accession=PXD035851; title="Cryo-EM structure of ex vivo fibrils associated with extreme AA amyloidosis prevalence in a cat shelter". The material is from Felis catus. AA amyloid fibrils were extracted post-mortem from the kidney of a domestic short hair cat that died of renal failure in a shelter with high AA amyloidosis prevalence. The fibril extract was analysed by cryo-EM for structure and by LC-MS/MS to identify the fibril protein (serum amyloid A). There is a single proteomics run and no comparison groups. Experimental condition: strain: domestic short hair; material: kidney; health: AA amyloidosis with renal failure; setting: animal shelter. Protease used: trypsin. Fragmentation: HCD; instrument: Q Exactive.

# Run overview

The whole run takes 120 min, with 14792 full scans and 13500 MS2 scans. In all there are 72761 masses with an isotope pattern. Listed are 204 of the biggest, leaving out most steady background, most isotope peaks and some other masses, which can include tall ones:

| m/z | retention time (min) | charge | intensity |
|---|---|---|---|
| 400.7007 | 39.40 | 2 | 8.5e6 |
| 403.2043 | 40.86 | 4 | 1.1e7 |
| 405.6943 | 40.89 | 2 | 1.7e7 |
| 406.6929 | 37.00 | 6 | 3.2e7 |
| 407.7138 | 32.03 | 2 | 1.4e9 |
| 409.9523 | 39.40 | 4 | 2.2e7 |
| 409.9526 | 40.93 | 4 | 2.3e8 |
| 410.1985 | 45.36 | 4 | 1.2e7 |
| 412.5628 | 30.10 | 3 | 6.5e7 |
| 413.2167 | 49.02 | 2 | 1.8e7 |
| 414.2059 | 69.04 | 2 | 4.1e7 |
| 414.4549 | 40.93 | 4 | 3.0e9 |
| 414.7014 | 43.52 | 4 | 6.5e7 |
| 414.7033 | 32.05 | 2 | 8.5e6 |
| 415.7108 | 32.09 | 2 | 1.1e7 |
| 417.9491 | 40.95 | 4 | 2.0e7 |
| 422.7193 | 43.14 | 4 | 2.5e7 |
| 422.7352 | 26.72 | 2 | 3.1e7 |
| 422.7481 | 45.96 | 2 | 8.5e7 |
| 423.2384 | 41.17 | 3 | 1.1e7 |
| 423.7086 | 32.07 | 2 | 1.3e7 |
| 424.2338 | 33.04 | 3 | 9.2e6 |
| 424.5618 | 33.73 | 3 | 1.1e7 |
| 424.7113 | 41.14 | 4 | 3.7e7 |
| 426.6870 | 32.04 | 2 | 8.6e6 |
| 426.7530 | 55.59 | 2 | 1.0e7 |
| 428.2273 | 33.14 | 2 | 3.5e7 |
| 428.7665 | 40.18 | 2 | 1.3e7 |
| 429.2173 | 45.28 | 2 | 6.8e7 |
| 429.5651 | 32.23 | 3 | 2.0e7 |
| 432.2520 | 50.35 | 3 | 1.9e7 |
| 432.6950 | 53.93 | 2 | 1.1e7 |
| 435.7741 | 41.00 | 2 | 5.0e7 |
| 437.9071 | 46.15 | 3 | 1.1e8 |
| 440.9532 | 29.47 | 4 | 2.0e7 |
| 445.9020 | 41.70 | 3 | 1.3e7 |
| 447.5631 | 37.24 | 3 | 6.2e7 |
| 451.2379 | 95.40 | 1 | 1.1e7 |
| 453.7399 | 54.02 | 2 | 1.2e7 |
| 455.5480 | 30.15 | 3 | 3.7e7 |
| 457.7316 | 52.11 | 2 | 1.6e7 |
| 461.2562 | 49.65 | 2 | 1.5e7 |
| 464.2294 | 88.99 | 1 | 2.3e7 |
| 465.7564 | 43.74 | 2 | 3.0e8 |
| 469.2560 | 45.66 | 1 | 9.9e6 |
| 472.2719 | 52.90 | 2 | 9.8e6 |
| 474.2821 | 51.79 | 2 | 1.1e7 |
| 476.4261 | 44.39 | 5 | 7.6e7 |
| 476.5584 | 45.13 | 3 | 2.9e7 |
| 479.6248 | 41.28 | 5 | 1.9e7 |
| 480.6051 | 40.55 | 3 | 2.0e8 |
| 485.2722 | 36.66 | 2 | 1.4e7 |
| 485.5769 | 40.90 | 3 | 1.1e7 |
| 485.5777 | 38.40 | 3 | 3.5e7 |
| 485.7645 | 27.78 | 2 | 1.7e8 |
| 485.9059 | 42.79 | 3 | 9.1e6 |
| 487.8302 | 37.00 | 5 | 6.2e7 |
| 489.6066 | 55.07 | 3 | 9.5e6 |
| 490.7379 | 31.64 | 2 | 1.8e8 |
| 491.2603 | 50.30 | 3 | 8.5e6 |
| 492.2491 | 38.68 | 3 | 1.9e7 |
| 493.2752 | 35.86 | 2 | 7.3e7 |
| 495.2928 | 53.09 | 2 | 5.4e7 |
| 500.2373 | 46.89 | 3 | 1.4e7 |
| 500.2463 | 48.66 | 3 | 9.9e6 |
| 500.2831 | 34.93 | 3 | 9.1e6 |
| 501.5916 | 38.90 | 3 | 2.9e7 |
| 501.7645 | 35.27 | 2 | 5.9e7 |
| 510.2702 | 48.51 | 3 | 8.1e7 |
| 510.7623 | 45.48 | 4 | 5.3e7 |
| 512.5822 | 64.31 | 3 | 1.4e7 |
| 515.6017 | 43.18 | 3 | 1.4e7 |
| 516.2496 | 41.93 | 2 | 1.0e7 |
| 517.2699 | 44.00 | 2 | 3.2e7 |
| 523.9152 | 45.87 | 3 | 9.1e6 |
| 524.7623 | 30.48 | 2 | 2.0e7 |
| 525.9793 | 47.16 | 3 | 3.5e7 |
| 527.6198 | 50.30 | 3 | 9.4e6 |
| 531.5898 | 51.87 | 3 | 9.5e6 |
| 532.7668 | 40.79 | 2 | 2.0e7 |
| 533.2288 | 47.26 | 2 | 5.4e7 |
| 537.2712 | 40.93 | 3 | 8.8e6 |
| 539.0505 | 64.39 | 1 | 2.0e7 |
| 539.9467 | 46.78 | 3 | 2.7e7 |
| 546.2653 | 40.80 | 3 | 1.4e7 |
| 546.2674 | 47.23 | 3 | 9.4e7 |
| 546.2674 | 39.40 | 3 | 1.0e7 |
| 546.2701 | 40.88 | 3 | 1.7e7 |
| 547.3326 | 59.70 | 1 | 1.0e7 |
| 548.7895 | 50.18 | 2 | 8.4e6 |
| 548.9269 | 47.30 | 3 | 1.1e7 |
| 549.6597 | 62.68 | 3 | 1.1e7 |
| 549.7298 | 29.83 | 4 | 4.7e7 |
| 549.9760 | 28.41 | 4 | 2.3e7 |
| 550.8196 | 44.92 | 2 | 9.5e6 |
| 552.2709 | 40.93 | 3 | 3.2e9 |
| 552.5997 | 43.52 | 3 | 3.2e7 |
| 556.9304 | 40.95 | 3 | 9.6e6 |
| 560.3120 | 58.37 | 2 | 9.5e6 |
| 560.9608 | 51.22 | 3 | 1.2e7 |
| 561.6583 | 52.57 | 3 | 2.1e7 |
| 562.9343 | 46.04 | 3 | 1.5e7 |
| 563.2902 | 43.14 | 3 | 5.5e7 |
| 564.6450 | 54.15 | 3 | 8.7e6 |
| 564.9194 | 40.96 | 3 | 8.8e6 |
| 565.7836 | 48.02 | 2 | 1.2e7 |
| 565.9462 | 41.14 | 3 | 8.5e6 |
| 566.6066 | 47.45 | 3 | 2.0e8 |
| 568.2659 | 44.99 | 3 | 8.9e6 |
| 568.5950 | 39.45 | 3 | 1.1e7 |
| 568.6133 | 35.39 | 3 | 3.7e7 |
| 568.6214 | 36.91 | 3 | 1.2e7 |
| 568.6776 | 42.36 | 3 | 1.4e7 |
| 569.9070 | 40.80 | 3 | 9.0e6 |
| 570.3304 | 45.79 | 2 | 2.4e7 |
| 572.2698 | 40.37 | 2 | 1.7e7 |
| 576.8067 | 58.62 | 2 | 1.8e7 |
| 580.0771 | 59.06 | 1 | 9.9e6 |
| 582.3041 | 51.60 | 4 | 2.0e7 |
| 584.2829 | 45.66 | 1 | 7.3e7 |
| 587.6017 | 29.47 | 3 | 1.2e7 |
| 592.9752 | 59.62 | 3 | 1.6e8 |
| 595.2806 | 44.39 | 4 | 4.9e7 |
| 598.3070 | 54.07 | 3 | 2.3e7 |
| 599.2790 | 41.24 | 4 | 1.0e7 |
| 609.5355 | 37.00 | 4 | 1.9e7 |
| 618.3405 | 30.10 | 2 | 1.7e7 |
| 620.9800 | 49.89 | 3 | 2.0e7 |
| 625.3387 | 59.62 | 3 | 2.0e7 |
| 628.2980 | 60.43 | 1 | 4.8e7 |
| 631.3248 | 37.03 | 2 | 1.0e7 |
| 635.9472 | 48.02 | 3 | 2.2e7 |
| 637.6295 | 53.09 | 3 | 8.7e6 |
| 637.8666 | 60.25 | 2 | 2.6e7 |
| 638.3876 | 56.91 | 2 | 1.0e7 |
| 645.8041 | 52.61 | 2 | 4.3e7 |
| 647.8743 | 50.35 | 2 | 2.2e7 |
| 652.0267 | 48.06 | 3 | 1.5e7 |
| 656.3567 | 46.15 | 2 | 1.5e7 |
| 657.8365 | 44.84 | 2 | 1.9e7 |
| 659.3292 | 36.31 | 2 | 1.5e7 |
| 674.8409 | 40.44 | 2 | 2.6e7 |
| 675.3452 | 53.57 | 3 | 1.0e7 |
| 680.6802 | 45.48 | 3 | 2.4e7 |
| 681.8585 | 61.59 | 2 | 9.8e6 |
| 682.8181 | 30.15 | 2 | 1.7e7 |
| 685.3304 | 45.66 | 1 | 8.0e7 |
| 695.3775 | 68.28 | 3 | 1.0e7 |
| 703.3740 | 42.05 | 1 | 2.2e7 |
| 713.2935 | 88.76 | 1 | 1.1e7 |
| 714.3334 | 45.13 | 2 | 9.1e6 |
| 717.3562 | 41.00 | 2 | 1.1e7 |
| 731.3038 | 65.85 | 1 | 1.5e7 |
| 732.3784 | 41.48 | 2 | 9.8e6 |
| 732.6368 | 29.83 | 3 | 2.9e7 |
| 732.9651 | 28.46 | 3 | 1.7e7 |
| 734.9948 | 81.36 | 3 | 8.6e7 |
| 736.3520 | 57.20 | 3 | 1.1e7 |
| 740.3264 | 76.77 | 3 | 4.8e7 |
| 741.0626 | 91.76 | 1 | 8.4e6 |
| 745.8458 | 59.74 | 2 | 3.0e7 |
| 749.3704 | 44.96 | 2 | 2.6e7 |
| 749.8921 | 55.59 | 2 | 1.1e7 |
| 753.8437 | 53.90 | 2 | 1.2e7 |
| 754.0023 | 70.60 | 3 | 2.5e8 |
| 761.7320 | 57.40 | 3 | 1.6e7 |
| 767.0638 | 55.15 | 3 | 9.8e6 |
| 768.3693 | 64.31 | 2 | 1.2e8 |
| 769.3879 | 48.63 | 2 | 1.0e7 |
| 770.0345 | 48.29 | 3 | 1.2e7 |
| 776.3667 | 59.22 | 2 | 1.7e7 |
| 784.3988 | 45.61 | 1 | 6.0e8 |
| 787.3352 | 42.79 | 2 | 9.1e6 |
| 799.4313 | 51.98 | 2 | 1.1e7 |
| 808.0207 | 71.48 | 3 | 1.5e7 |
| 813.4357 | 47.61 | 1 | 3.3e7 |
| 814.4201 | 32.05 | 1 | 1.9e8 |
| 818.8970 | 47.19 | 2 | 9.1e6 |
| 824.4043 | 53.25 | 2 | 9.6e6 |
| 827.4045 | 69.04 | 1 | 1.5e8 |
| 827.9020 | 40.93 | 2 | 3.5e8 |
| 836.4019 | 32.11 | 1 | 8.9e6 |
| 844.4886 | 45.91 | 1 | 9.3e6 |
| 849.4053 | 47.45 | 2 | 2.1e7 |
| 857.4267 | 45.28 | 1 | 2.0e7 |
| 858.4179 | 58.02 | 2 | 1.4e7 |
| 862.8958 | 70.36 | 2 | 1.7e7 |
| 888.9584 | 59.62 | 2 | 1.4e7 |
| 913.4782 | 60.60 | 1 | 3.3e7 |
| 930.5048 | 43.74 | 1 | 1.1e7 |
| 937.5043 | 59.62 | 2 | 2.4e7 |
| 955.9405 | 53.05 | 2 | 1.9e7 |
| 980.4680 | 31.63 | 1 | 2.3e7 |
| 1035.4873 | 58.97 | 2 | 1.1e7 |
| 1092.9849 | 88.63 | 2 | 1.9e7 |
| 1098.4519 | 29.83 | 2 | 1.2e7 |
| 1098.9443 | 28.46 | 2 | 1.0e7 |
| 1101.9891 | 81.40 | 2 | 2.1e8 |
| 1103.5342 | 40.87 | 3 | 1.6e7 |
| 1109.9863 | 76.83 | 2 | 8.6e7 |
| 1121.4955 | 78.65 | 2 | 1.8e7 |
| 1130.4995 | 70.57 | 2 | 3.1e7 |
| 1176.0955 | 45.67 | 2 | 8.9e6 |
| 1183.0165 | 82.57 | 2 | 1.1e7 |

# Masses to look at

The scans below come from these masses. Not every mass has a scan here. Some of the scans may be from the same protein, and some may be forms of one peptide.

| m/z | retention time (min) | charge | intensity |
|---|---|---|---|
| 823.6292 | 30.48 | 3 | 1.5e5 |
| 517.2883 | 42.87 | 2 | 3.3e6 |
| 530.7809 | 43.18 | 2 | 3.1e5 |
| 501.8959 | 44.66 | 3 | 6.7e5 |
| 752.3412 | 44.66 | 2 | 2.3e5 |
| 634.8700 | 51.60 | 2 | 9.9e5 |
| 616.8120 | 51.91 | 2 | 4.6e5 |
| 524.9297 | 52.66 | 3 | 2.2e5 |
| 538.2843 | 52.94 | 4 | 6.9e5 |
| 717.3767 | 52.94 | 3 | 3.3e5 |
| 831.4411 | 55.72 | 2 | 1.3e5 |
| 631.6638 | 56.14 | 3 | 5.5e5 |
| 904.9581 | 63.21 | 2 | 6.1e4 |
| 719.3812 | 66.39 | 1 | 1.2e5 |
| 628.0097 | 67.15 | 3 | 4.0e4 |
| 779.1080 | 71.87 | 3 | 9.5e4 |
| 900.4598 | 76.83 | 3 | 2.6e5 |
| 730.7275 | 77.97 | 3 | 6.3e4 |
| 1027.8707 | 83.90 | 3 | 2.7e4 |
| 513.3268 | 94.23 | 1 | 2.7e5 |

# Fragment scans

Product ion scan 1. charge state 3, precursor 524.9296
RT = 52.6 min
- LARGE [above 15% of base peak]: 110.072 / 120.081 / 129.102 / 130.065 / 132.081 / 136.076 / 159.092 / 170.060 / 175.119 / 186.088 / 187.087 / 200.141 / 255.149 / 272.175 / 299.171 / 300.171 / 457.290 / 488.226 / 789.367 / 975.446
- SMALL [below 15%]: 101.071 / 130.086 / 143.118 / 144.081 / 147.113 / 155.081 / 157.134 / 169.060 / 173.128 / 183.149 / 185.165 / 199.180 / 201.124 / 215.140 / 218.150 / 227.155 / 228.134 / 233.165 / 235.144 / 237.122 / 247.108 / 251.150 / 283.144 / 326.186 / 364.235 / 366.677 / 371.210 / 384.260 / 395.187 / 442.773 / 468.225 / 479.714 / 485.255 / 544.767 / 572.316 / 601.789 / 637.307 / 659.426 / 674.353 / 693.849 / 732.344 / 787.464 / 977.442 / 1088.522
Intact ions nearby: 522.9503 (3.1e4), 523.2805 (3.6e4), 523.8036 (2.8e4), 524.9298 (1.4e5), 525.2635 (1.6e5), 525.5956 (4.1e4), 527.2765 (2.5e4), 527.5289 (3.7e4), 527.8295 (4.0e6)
Best candidate: WLANIWGC(cam)DGKPR
Conf.: 99%
Fragment matches:
159.092  Imm-W
272.175  y2
789.367  y7
186.088  int. AN
255.149  y2-NH3
975.446  y8
200.141  int. NI-CO
299.171  int. LAN
457.290  y4
488.226  y8++
300.171  b2
175.119  y1
637.307  y11++
395.187  y7++
544.767  y9++
732.344  y6
572.316  y5
479.714  y8-NH3++
228.134  int. NI
468.225  b4-NH3
485.255  b4
1088.522  y9
601.789  y10++
371.210  b3
693.849  y12++
366.677  y6++

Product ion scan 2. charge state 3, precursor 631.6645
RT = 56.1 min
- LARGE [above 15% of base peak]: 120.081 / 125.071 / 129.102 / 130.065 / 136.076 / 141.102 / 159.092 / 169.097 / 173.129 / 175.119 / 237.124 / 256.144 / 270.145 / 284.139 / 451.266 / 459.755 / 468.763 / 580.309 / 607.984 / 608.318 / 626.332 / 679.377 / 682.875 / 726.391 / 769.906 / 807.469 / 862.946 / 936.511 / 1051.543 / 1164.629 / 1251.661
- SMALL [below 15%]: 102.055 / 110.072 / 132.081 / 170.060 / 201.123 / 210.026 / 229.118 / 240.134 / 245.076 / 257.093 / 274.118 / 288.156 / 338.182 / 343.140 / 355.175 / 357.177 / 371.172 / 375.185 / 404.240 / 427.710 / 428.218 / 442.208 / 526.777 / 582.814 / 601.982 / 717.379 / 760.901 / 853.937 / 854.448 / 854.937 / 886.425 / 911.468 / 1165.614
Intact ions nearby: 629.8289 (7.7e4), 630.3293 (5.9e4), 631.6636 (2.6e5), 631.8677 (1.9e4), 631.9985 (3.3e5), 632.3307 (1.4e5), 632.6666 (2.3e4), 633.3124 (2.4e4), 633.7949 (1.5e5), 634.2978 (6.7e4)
Best candidate: APWSSLSIDEKVELYR
Conf.: 99%
Fragment matches:
141.102  a2
159.092  Imm-W
769.906  y13++
608.318  y15+++ isotope
679.377  y5
169.097  b2
862.946  y14++
580.309  y4
607.984  y15+++
726.391  y12++
1051.543  y8
284.139  int. PW
256.144  int. PW-CO
626.332  y10++
136.076  Imm-Y
175.119  y1
1251.661  y10
451.266  y3
459.755  y7-H2O++
682.875  y11++
807.469  y6
173.129  int. SL-CO
936.511  y7
270.145  int. SSL-H2O
1164.629  y9
468.763  y7++
338.182  y2
201.123  int. SL
582.814  y9++
355.175  b3
404.240  y6++
274.118  int. WS
760.901  y13-H2O++
371.172  int. PWS
853.937  y14-H2O++
375.185  int. SSLS
442.208  b4
229.118  int. ID
911.468  y15++
288.156  int. SSL
245.076  int. DE
102.055  Imm-E
717.379  y12-H2O++

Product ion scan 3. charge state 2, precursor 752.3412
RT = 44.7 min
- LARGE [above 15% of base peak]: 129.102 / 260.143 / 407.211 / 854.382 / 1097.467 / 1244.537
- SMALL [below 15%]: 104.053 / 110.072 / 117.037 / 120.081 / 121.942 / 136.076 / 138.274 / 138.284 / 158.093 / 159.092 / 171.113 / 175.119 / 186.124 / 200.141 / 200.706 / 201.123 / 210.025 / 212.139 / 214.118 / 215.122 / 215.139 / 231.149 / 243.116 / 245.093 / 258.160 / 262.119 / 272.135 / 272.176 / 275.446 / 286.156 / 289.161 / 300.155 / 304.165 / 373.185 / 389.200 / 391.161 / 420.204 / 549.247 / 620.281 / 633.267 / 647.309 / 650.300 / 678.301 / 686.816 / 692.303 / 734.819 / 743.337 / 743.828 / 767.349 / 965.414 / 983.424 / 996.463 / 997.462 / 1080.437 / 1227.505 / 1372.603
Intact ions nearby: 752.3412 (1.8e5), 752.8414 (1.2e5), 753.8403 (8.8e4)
Best candidate: MKFNESFAEMNR
Conf.: 99%
Fragment matches:
1244.537  y10
854.382  y7
1097.467  y9
260.143  b2
407.211  b3
686.816  y11++
983.424  y8
767.349  y6
620.281  y5
120.081  Imm-F
175.119  y1
420.204  y3
262.119  int. FN
743.828  parent-NH3++
549.247  y4
243.116  b2-NH3
389.200  b3-H2O
289.161  y2
1227.505  y10-NH3
678.301  y11-NH3++
104.053  Imm-M
965.414  y8-H2O
1080.437  y9-NH3
743.337  parent-H2O++
272.135  y2-NH3
391.161  int. FNE
650.300  b5
633.267  b5-NH3
158.093  y1-NH3

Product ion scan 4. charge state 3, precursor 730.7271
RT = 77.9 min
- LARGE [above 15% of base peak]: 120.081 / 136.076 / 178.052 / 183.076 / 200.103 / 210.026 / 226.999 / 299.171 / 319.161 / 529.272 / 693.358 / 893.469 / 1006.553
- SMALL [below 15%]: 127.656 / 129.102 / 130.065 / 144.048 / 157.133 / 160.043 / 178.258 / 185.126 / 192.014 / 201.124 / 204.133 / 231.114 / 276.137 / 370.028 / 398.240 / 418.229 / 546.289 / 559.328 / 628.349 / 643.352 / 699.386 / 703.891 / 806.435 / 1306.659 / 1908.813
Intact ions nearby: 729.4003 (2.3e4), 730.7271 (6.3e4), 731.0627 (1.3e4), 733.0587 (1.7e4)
Best candidate: AQVVMVAALDNAISLFQVDGK picked at isotope +1
Conf.: 99%
Fragment matches:
200.103  b2
893.469  y8
693.358  y6
299.171  b3
183.076  b2-NH3
319.161  y3
1006.553  y9
120.081  Imm-F
529.272  b5
806.435  y7
398.240  b4
418.229  y4
201.124  int. IS
1306.659  y12
628.349  b6
546.289  y5
231.114  int. VM
699.386  b7
129.102  y1-H2O
204.133  y2
157.133  int. AL-CO
185.126  int. AL

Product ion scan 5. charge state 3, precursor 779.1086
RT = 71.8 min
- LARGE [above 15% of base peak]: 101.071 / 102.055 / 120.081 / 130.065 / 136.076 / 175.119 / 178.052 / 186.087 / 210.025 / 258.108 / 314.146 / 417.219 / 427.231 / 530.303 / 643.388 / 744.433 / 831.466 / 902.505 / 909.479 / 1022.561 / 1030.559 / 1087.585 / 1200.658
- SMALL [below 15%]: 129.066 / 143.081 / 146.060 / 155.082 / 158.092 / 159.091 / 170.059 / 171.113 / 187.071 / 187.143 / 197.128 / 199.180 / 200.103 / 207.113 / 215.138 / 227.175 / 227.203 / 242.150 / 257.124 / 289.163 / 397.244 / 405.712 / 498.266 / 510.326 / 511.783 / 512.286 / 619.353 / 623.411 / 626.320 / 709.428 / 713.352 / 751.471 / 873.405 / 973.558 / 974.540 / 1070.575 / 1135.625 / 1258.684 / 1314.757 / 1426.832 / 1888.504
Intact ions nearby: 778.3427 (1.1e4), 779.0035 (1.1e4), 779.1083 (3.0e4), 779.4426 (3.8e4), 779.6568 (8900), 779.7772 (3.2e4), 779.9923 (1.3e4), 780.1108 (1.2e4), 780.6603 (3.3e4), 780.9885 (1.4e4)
Best candidate: NAQIAQSPVLLLGGAASTLLQNR
Conf.: 99%
Fragment matches:
1087.585  y11
314.146  b3
831.466  y7
902.505  y8
530.303  y4
101.071  Imm-Q
427.231  b4
1030.559  y10
175.119  y1
744.433  y6
417.219  y3
643.388  y5
1200.658  y12
1022.561  b10
909.479  b9
186.087  b2
257.124  int. GGAA
199.180  int. LL-CO
200.103  int. AQ
158.092  a2
187.143  int. TL-CO
498.266  b5
626.320  b6
713.352  b7
129.066  int. GA
289.163  y2
227.175  int. LL
197.128  int. PV
397.244  int. SPVL
242.150  int. QI
171.113  int. LG
143.081  int. AA
215.138  int. TL
1426.832  y14

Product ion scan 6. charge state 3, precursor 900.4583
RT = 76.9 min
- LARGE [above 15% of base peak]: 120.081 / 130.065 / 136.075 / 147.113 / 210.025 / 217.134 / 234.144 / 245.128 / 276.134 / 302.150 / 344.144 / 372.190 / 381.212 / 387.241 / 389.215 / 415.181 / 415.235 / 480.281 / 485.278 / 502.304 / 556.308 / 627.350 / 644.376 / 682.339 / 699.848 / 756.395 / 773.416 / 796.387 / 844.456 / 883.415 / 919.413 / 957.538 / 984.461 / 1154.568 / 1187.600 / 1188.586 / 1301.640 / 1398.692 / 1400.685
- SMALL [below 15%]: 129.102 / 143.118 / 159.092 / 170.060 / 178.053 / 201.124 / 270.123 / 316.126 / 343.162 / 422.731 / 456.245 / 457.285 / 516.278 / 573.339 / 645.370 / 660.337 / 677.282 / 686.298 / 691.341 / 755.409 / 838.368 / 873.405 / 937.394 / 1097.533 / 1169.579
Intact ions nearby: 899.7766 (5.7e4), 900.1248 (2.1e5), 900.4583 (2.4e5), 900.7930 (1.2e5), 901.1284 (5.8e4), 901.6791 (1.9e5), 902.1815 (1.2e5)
Best candidate: unknown

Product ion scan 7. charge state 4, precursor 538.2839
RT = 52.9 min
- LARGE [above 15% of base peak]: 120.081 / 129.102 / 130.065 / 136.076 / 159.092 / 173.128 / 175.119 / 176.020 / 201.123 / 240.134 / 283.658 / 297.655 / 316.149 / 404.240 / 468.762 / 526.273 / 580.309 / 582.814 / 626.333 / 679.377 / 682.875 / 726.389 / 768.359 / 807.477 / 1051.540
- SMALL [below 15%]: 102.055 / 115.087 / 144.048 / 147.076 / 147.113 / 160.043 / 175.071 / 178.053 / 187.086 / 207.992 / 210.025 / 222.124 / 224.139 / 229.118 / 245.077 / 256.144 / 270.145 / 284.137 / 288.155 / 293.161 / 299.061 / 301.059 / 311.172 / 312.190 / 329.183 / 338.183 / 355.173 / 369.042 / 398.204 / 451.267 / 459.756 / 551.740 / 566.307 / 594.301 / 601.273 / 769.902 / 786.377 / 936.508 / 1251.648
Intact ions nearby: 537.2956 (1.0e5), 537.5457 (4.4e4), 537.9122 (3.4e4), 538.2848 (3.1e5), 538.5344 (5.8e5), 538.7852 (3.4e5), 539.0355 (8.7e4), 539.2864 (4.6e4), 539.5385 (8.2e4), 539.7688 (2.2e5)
Relative to scan 2, this peptide measures about 257.13 Da heavier. Shared peaks include scan 2's y7++, y8, y9++, y10, y10++, y11++, y12++ and y13++.
Best candidate: EKAPWSSLSIDEKVELYR
Conf.: 99%
Fragment matches:
626.333  y10++
173.128  int. SL-CO
679.377  y5
159.092  Imm-W
526.273  y8++
1051.540  y8
580.309  y4
582.814  y9++
240.134  b2-H2O
201.123  int. SL
468.762  y7++
807.477  y6
136.076  Imm-Y
175.119  y1
726.389  y12++
297.655  b5-H2O++
682.875  y11++
316.149  int. SID
404.240  y6++
768.359  b7-H2O
451.267  y3
936.508  y7
459.756  y7-H2O++
256.144  int. PW-CO
311.172  b3-H2O
338.183  y2
769.902  y13++
284.137  int. PW
594.301  b5-H2O
229.118  int. ID
245.077  int. DE
270.145  int. SSL-H2O
147.076  int. SS-CO
786.377  b7
1251.648  y10
102.055  a1
288.155  int. SSL
175.071  int. SS
329.183  b3

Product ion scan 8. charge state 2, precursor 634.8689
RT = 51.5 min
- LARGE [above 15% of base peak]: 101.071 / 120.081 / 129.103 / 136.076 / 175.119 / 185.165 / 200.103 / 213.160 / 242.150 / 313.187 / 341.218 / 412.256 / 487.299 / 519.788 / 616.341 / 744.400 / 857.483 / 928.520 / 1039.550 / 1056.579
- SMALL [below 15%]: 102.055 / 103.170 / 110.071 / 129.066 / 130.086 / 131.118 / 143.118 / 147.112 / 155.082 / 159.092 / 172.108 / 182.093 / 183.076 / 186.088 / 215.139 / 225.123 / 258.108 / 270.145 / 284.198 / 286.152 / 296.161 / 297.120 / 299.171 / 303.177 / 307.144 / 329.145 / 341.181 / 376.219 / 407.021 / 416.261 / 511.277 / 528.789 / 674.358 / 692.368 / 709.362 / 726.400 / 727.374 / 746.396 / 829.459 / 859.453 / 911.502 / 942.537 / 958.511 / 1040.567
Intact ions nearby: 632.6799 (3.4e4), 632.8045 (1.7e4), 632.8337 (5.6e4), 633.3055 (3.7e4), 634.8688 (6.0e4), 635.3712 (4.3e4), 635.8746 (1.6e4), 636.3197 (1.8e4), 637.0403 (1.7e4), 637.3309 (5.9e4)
Best candidate: VIQALQEALQR
Conf.: 99%
Fragment matches:
185.165  a2
928.520  y8
744.400  y6
1056.579  y9
857.483  y7
519.788  y9-H2O++
616.341  y5
341.218  b3
101.071  Imm-Q
213.160  b2
412.256  b4
487.299  y4
175.119  y1
242.150  int. IQ
313.187  int. IQA
200.103  int. QA
1039.550  y9-NH3
416.261  y3
303.177  y2
172.108  int. QA-CO
727.374  y6-NH3
911.502  y8-NH3
102.055  Imm-E
286.152  y2-NH3
528.789  y9++
258.108  int. QE
329.145  int. QEA

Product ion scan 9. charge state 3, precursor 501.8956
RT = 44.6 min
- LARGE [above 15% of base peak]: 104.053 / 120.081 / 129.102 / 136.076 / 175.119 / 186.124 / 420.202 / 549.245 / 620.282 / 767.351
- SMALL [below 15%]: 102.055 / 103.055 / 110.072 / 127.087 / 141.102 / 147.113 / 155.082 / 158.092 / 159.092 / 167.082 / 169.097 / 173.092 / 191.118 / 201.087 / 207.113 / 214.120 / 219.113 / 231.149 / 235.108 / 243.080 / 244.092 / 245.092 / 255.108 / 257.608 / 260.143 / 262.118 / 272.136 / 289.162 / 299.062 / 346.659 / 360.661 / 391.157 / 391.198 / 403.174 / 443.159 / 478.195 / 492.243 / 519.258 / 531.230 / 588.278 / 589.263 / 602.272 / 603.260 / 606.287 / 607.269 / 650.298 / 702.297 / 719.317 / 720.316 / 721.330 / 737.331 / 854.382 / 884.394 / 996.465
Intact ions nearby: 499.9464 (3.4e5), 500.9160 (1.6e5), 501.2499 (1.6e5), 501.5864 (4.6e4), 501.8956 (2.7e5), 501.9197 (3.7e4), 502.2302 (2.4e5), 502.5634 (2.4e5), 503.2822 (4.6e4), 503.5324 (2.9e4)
The same neutral mass as scan 3, at another charge and at about the same time. Recurring here: that scan's b5, y1, y2, y3, y4, y5, y6 and y7.
Best candidate: MKFNESFAEMNR
Conf.: 98%
Fragment matches:
120.081  Imm-F
620.282  y5
549.245  y4
420.202  y3
175.119  y1
767.351  y6
104.053  Imm-M
102.055  Imm-E
289.162  y2
272.136  y2-NH3
207.113  int. SF-CO
201.087  int. AE
737.331  b6
173.092  int. AE-CO
531.230  y4-H2O
403.174  y3-NH3
854.382  y7
262.118  int. FN
719.317  b6-H2O
191.118  int. FA-CO
158.092  y1-NH3
260.143  b2
884.394  b7
219.113  int. FA
603.260  y5-NH3
650.298  b5
244.092  int. NE
235.108  int. SF
602.272  y5-H2O
519.258  int. KFNE
478.195  int. FNES

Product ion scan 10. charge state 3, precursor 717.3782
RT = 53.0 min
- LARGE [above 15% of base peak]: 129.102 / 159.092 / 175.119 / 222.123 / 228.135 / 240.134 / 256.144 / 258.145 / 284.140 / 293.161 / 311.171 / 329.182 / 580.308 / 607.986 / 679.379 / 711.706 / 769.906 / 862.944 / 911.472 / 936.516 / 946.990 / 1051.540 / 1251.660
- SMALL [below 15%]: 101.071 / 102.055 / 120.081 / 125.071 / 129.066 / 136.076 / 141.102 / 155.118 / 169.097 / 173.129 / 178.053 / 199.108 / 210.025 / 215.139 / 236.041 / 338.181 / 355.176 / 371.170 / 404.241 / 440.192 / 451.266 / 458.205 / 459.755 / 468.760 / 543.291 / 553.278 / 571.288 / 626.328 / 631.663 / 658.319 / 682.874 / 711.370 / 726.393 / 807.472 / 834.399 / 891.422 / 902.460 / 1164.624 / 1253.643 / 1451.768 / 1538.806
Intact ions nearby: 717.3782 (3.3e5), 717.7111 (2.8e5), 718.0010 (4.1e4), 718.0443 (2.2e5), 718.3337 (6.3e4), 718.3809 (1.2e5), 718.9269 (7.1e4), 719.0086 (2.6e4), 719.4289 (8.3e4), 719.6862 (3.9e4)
Same neutral mass as scan 7, at another charge and at about the same time. Shared peaks include that scan's y7, y7++, y8, y10, y10++, y11++, y12++ and y13++.
Best candidate: EKAPWSSLSIDEKVELYR
Conf.: 99%
Fragment matches:
240.134  b2-H2O
911.472  y15++
329.182  b3
769.906  y13++
946.990  y16++
258.145  b2
311.171  b3-H2O
607.986  y15+++
679.379  y5
284.140  int. PW
256.144  int. PW-CO
1051.540  y8
1251.660  y10
580.308  y4
862.944  y14++
175.119  y1
711.706  parent-NH3+++
159.092  Imm-W
936.516  y7
136.076  Imm-Y
468.760  y7++
459.755  y7-H2O++
451.266  y3
807.472  y6
371.170  int. PWS
726.393  y12++
1538.806  y13
338.181  y2
141.102  int. AP-CO
902.460  y15-H2O++
626.328  y10++
102.055  a1
1164.624  y9
169.097  int. AP
711.370  parent-H2O+++
631.663  y16+++
658.319  int. PWSSLS
571.288  int. PWSSL
458.205  int. PWSS
404.241  y6++
682.874  y11++
1451.768  y12
355.176  int. APW

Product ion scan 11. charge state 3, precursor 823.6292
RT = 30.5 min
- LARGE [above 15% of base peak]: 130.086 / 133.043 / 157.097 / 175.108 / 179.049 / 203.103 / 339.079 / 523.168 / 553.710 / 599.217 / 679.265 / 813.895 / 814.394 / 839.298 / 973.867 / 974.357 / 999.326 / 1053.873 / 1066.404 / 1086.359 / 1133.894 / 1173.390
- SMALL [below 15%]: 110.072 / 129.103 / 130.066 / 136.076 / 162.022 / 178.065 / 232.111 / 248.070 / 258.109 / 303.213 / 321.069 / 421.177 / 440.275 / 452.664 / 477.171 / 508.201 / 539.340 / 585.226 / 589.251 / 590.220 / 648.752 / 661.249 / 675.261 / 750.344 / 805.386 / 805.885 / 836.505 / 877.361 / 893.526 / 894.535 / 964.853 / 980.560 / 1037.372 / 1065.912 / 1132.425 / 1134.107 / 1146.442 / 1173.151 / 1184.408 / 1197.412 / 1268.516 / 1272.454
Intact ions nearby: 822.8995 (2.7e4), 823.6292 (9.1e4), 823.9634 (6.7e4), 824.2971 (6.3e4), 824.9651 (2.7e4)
Best candidate: TTC(cam)C(cam)RPTC(cam)C(cam)VSSC(cam)C(cam)RPSC(cam)C(cam)
Conf.: 99%
Fragment matches:
1173.390  y9
133.043  Imm-C(cam)
1133.894  y17++
1086.359  y8
679.265  b5
523.168  b4
175.108  a2
999.326  y7
339.079  y2
179.049  y1
973.867  b15++
839.298  y6
203.103  b2
599.217  b9++
1053.873  y16++
964.853  b15-H2O++
877.361  b7
321.069  y2-H2O
1272.454  y10
590.220  b9-H2O++
648.752  b10++
661.249  b5-H2O
477.171  int. C(cam)C(cam)R
1065.912  b17++
1184.408  y18++
248.070  int. SC(cam)
1197.412  b9

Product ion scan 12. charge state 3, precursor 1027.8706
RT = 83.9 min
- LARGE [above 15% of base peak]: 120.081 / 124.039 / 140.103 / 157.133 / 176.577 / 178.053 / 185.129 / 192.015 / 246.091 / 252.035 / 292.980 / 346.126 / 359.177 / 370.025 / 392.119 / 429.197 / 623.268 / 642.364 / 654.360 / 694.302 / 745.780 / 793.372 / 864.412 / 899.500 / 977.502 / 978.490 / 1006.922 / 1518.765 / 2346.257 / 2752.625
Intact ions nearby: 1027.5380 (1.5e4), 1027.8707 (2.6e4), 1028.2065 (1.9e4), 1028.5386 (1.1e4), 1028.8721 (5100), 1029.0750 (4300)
Best candidate: AIMNLVTGVTSLTFNPTTEILAVASEEMK picked at isotope +1
Conf.: 90%
Fragment matches:
864.412  y8
977.502  y9
694.302  y6
120.081  Imm-F
793.372  y7
899.500  b9
1518.765  y14
623.268  y5
429.197  int. PTTE
642.364  b6
359.177  int. IMN
246.091  int. MN
185.129  b2
157.133  a2
346.126  int. SEE

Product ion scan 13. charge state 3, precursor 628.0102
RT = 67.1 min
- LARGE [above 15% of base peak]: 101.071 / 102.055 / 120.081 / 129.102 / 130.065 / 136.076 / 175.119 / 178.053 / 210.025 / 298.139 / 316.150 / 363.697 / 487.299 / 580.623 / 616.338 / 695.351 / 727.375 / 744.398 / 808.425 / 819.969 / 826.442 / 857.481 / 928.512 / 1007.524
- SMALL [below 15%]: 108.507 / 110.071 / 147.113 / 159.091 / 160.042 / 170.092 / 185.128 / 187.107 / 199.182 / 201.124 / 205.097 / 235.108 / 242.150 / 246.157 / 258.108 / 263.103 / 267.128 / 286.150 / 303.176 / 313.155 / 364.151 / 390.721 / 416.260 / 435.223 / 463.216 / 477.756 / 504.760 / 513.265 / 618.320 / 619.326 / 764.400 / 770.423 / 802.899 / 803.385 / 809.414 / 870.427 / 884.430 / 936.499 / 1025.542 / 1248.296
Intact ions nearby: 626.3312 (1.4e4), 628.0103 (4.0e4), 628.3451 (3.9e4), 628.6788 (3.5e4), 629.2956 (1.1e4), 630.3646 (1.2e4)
Against scan 8, the neutral mass is about 613.29 Da heavier. The peaks in common include that scan's y1, y2, y3, y4, y5, y6, y7 and y8. Shifted by that mass: that scan's b2 to 826.442 (b7 here), b4 to 1025.542 (b9 here).
Best candidate: ENVDRVIQALQEALQR
Conf.: 99%
Fragment matches:
744.398  y6
616.338  y5
175.119  y1
487.299  y4
928.512  y8
808.425  b7-H2O
819.969  y14++
363.697  y6-H2O++
101.071  Imm-Q
102.055  a1
826.442  b7
695.351  b6-H2O
857.481  y7
727.375  y6-NH3
1007.524  b9-H2O
1025.542  b9
242.150  int. IQ
477.756  b8++
258.108  int. QE
770.423  y13++
513.265  b9++
809.414  b7-NH3
286.150  y2-NH3
303.176  y2
416.260  y3
936.499  b8-H2O
185.128  int. AL
504.760  b9-NH3++

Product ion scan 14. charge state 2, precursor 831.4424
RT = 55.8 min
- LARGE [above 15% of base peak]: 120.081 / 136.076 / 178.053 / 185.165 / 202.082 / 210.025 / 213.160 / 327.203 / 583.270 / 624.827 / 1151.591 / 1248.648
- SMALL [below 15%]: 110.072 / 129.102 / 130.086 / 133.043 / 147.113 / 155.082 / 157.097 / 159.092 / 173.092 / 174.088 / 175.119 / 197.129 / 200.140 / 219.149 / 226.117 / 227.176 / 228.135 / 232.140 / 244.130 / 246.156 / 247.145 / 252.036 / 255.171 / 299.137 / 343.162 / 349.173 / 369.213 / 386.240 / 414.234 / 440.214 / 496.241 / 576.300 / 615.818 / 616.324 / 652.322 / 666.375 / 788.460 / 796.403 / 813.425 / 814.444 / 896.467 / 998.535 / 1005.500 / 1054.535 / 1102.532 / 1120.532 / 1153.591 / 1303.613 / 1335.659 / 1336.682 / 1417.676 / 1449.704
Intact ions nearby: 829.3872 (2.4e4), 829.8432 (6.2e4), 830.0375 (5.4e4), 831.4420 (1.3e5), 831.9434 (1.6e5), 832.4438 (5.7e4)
Best candidate: VLNSPPGTSLISFSDK
Conf.: 99%
Fragment matches:
624.827  y12++
1248.648  y12
1151.591  y11
185.165  a2
213.160  b2
202.082  int. NS
327.203  b3
120.081  Imm-F
583.270  y5
147.113  y1
1335.659  y13
129.102  y1-H2O
1054.535  y10
576.300  y11++
228.135  int. LN
349.173  y3
414.234  b4
343.162  int. PGTS
174.088  int. NS-CO
496.241  y4
616.324  y12-H2O++ isotope
896.467  y8
1449.704  y14
615.818  y12-H2O++
130.086  y1-NH3
386.240  a4
155.082  int. PG
440.214  int. PPGTS
299.137  int. NSP
227.176  int. LI
200.140  int. LN-CO
244.130  y2-H2O

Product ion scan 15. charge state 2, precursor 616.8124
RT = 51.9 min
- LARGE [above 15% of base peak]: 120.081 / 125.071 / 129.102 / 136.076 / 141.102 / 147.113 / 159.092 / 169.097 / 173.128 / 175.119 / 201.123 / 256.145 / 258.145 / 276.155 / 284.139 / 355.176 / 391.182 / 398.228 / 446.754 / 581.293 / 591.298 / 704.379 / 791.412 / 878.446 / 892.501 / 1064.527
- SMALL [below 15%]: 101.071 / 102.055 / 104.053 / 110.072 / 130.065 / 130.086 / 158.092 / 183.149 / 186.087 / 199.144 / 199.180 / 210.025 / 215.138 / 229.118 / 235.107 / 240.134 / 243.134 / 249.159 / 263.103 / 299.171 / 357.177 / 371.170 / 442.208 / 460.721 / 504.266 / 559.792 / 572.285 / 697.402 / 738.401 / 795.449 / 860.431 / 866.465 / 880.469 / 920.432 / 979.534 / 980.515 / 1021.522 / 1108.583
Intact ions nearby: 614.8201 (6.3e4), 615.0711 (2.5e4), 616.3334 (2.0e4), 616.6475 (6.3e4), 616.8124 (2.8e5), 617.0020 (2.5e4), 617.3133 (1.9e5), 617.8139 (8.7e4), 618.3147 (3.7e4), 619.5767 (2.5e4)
Relative to scan 2, the neutral mass is about 660.36 Da lighter. The peaks in common include scan 2's b2, b3 and b4. Moved by the same mass: scan 2's y6 to 147.113 (y1 here), y7 to 276.155 (y2 here), y8 to 391.182 (y3 here), y9 to 504.266 (y4 here), y10 to 591.298 (y5 here).
Best candidate: APWSSLSIDEK
Conf.: 99%
Fragment matches:
141.102  a2
878.446  y8
159.092  Imm-W
173.128  int. SL-CO
1064.527  y9
169.097  b2
581.293  y10++
276.155  y2
284.139  int. PW
129.102  y1-H2O
791.412  y7
258.145  y2-H2O
256.145  int. PW-CO
201.123  int. SL
591.298  y5
147.113  y1
391.182  y3
704.379  y6
355.176  b3
130.086  y1-NH3
572.285  y10-H2O++
504.266  y4
229.118  int. ID
371.170  int. PWS
442.208  b4
860.431  y8-H2O
102.055  Imm-E

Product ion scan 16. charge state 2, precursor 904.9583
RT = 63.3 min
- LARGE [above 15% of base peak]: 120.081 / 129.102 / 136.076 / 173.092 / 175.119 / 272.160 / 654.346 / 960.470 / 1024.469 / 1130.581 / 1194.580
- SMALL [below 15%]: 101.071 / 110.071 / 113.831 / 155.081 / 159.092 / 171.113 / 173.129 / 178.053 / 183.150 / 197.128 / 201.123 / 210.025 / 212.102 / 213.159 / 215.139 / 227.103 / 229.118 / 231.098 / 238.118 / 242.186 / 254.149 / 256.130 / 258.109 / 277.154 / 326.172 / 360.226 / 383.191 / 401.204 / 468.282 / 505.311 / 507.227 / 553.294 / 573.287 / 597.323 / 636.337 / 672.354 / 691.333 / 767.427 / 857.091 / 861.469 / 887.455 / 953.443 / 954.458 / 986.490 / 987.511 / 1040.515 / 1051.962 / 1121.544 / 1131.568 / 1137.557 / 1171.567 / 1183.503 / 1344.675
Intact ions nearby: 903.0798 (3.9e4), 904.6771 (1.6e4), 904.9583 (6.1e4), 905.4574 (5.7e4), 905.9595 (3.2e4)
Best candidate: TAVETLGIPC(cam)FLGGM(ox)AR
Conf.: 99%
Fragment matches:
1024.469  y9
960.470  y9-CH4SO
120.081  Imm-F
173.092  b2
1194.580  y11
1130.581  y11-CH4SO
175.119  y1
272.160  b3
597.323  b6-H2O
672.354  b7
401.204  b4
215.139  int. TL
231.098  int. ET
155.081  b2-H2O
197.128  int. TL-H2O
1171.567  b11-H2O
229.118  int. VE
1137.557  y10
171.113  int. AV
201.123  int. VE-CO
254.149  b3-H2O
767.427  b8-H2O
383.191  b4-H2O
507.227  y5

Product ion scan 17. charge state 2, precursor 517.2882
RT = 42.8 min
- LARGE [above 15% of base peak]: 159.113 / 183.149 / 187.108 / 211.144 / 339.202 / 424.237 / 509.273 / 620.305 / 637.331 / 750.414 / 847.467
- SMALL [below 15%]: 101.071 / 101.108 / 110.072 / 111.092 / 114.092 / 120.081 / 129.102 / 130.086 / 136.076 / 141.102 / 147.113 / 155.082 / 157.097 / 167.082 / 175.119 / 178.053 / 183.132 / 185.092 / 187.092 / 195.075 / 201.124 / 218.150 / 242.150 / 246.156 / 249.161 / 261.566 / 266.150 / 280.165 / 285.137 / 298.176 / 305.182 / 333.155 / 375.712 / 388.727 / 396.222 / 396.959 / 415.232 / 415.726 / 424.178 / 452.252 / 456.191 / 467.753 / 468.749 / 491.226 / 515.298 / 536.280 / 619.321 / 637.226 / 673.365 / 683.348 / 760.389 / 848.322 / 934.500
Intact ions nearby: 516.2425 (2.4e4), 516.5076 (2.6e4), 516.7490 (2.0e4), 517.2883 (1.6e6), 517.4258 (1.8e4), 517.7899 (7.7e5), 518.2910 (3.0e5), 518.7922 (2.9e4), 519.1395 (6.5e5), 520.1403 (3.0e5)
Best candidate: VSPIQGFSAK
Conf.: 99%
Fragment matches:
183.149  int. PI-CO
424.237  y8++
637.331  y6
847.467  y8
159.113  a2
750.414  y7
620.305  y6-NH3
509.273  y5
211.144  int. PI
187.108  b2
339.202  int. PIQ
129.102  y1-H2O
619.321  y6-H2O
147.113  y1
467.753  y9++
305.182  y3
934.500  y9
452.252  y4
130.086  y1-NH3
218.150  y2
157.097  int. SP-CO
415.726  y8-NH3++
185.092  int. SP
120.081  Imm-F
375.712  y7++
333.155  int. QGF
266.150  b3-H2O
101.071  Imm-Q
415.232  y8-H2O++
167.082  int. SP-H2O
298.176  int. SPI
242.150  int. IQ
201.124  y2-NH3
396.222  int. PIQG
101.108  Imm-K
280.165  int. SPI-H2O

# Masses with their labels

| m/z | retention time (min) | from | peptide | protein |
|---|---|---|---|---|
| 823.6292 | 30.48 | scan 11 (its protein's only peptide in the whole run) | TTC(cam)C(cam)RPTC(cam)C(cam)VSSC(cam)C(cam)RPSC(cam)C(cam) | Uncharacterized protein (A0ABI8AL30) (rests on one peptide) |
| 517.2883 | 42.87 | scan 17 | VSPIQGFSAK | COX4I1 |
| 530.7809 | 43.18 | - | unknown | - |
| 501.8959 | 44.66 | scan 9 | MKFNESFAEMNR | COX4I1 |
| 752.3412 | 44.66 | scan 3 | MKFNESFAEMNR | COX4I1 |
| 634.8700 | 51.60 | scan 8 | VIQALQEALQR | AGXT |
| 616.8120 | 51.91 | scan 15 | APWSSLSIDEK | COX4I1 |
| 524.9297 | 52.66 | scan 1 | WLANIWGC(cam)DGKPR | AGXT |
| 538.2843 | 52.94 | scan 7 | EKAPWSSLSIDEKVELYR | COX4I1 |
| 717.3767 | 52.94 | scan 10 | EKAPWSSLSIDEKVELYR | COX4I1 |
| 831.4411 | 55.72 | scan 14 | VLNSPPGTSLISFSDK | AGXT |
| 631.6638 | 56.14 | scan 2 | APWSSLSIDEKVELYR | COX4I1 |
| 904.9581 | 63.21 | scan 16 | TAVETLGIPC(cam)FLGGM(ox)AR | ILVBL |
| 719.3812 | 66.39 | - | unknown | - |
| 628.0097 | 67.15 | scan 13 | ENVDRVIQALQEALQR | AGXT |
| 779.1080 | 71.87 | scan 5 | NAQIAQSPVLLLGGAASTLLQNR | ILVBL |
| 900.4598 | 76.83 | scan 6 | unknown | - |
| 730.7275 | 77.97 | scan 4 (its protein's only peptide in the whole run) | AQVVMVAALDNAISLFQVDGK picked at isotope +1 | UTP18 (rests on one peptide) |
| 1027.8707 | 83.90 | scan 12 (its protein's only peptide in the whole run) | AIMNLVTGVTSLTFNPTTEILAVASEEMK picked at isotope +1 | UTP18 (rests on one peptide) |
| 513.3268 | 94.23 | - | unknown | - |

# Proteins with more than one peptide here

- Scans 1, 8, 13 and 14: 4 peptides of Alanine--glyoxylate aminotransferase (AGXT, P41689). These scans cover residues 232-247, 268-280 and 393-408 of its 414 residues.
- Scans 2, 3, 7, 9, 10, 15 and 17: 5 peptides of Cytochrome c oxidase subunit 4 (COX4I1, A0ABI7WGZ5). These scans cover residues 75-104 and 159-168 of its 178 residues.
- Scans 4 and 12: 2 peptides of UTP18 small subunit processome component (UTP18, A0ABI7Y0N3). These scans cover residues 262-282 and 467-495 of its 560 residues.
- Scans 5 and 16: 2 peptides of 2-hydroxyacyl-CoA lyase 2 (ILVBL, A0ABI7ZVR3). These scans cover residues 152-174 and 323-339 of its 692 residues.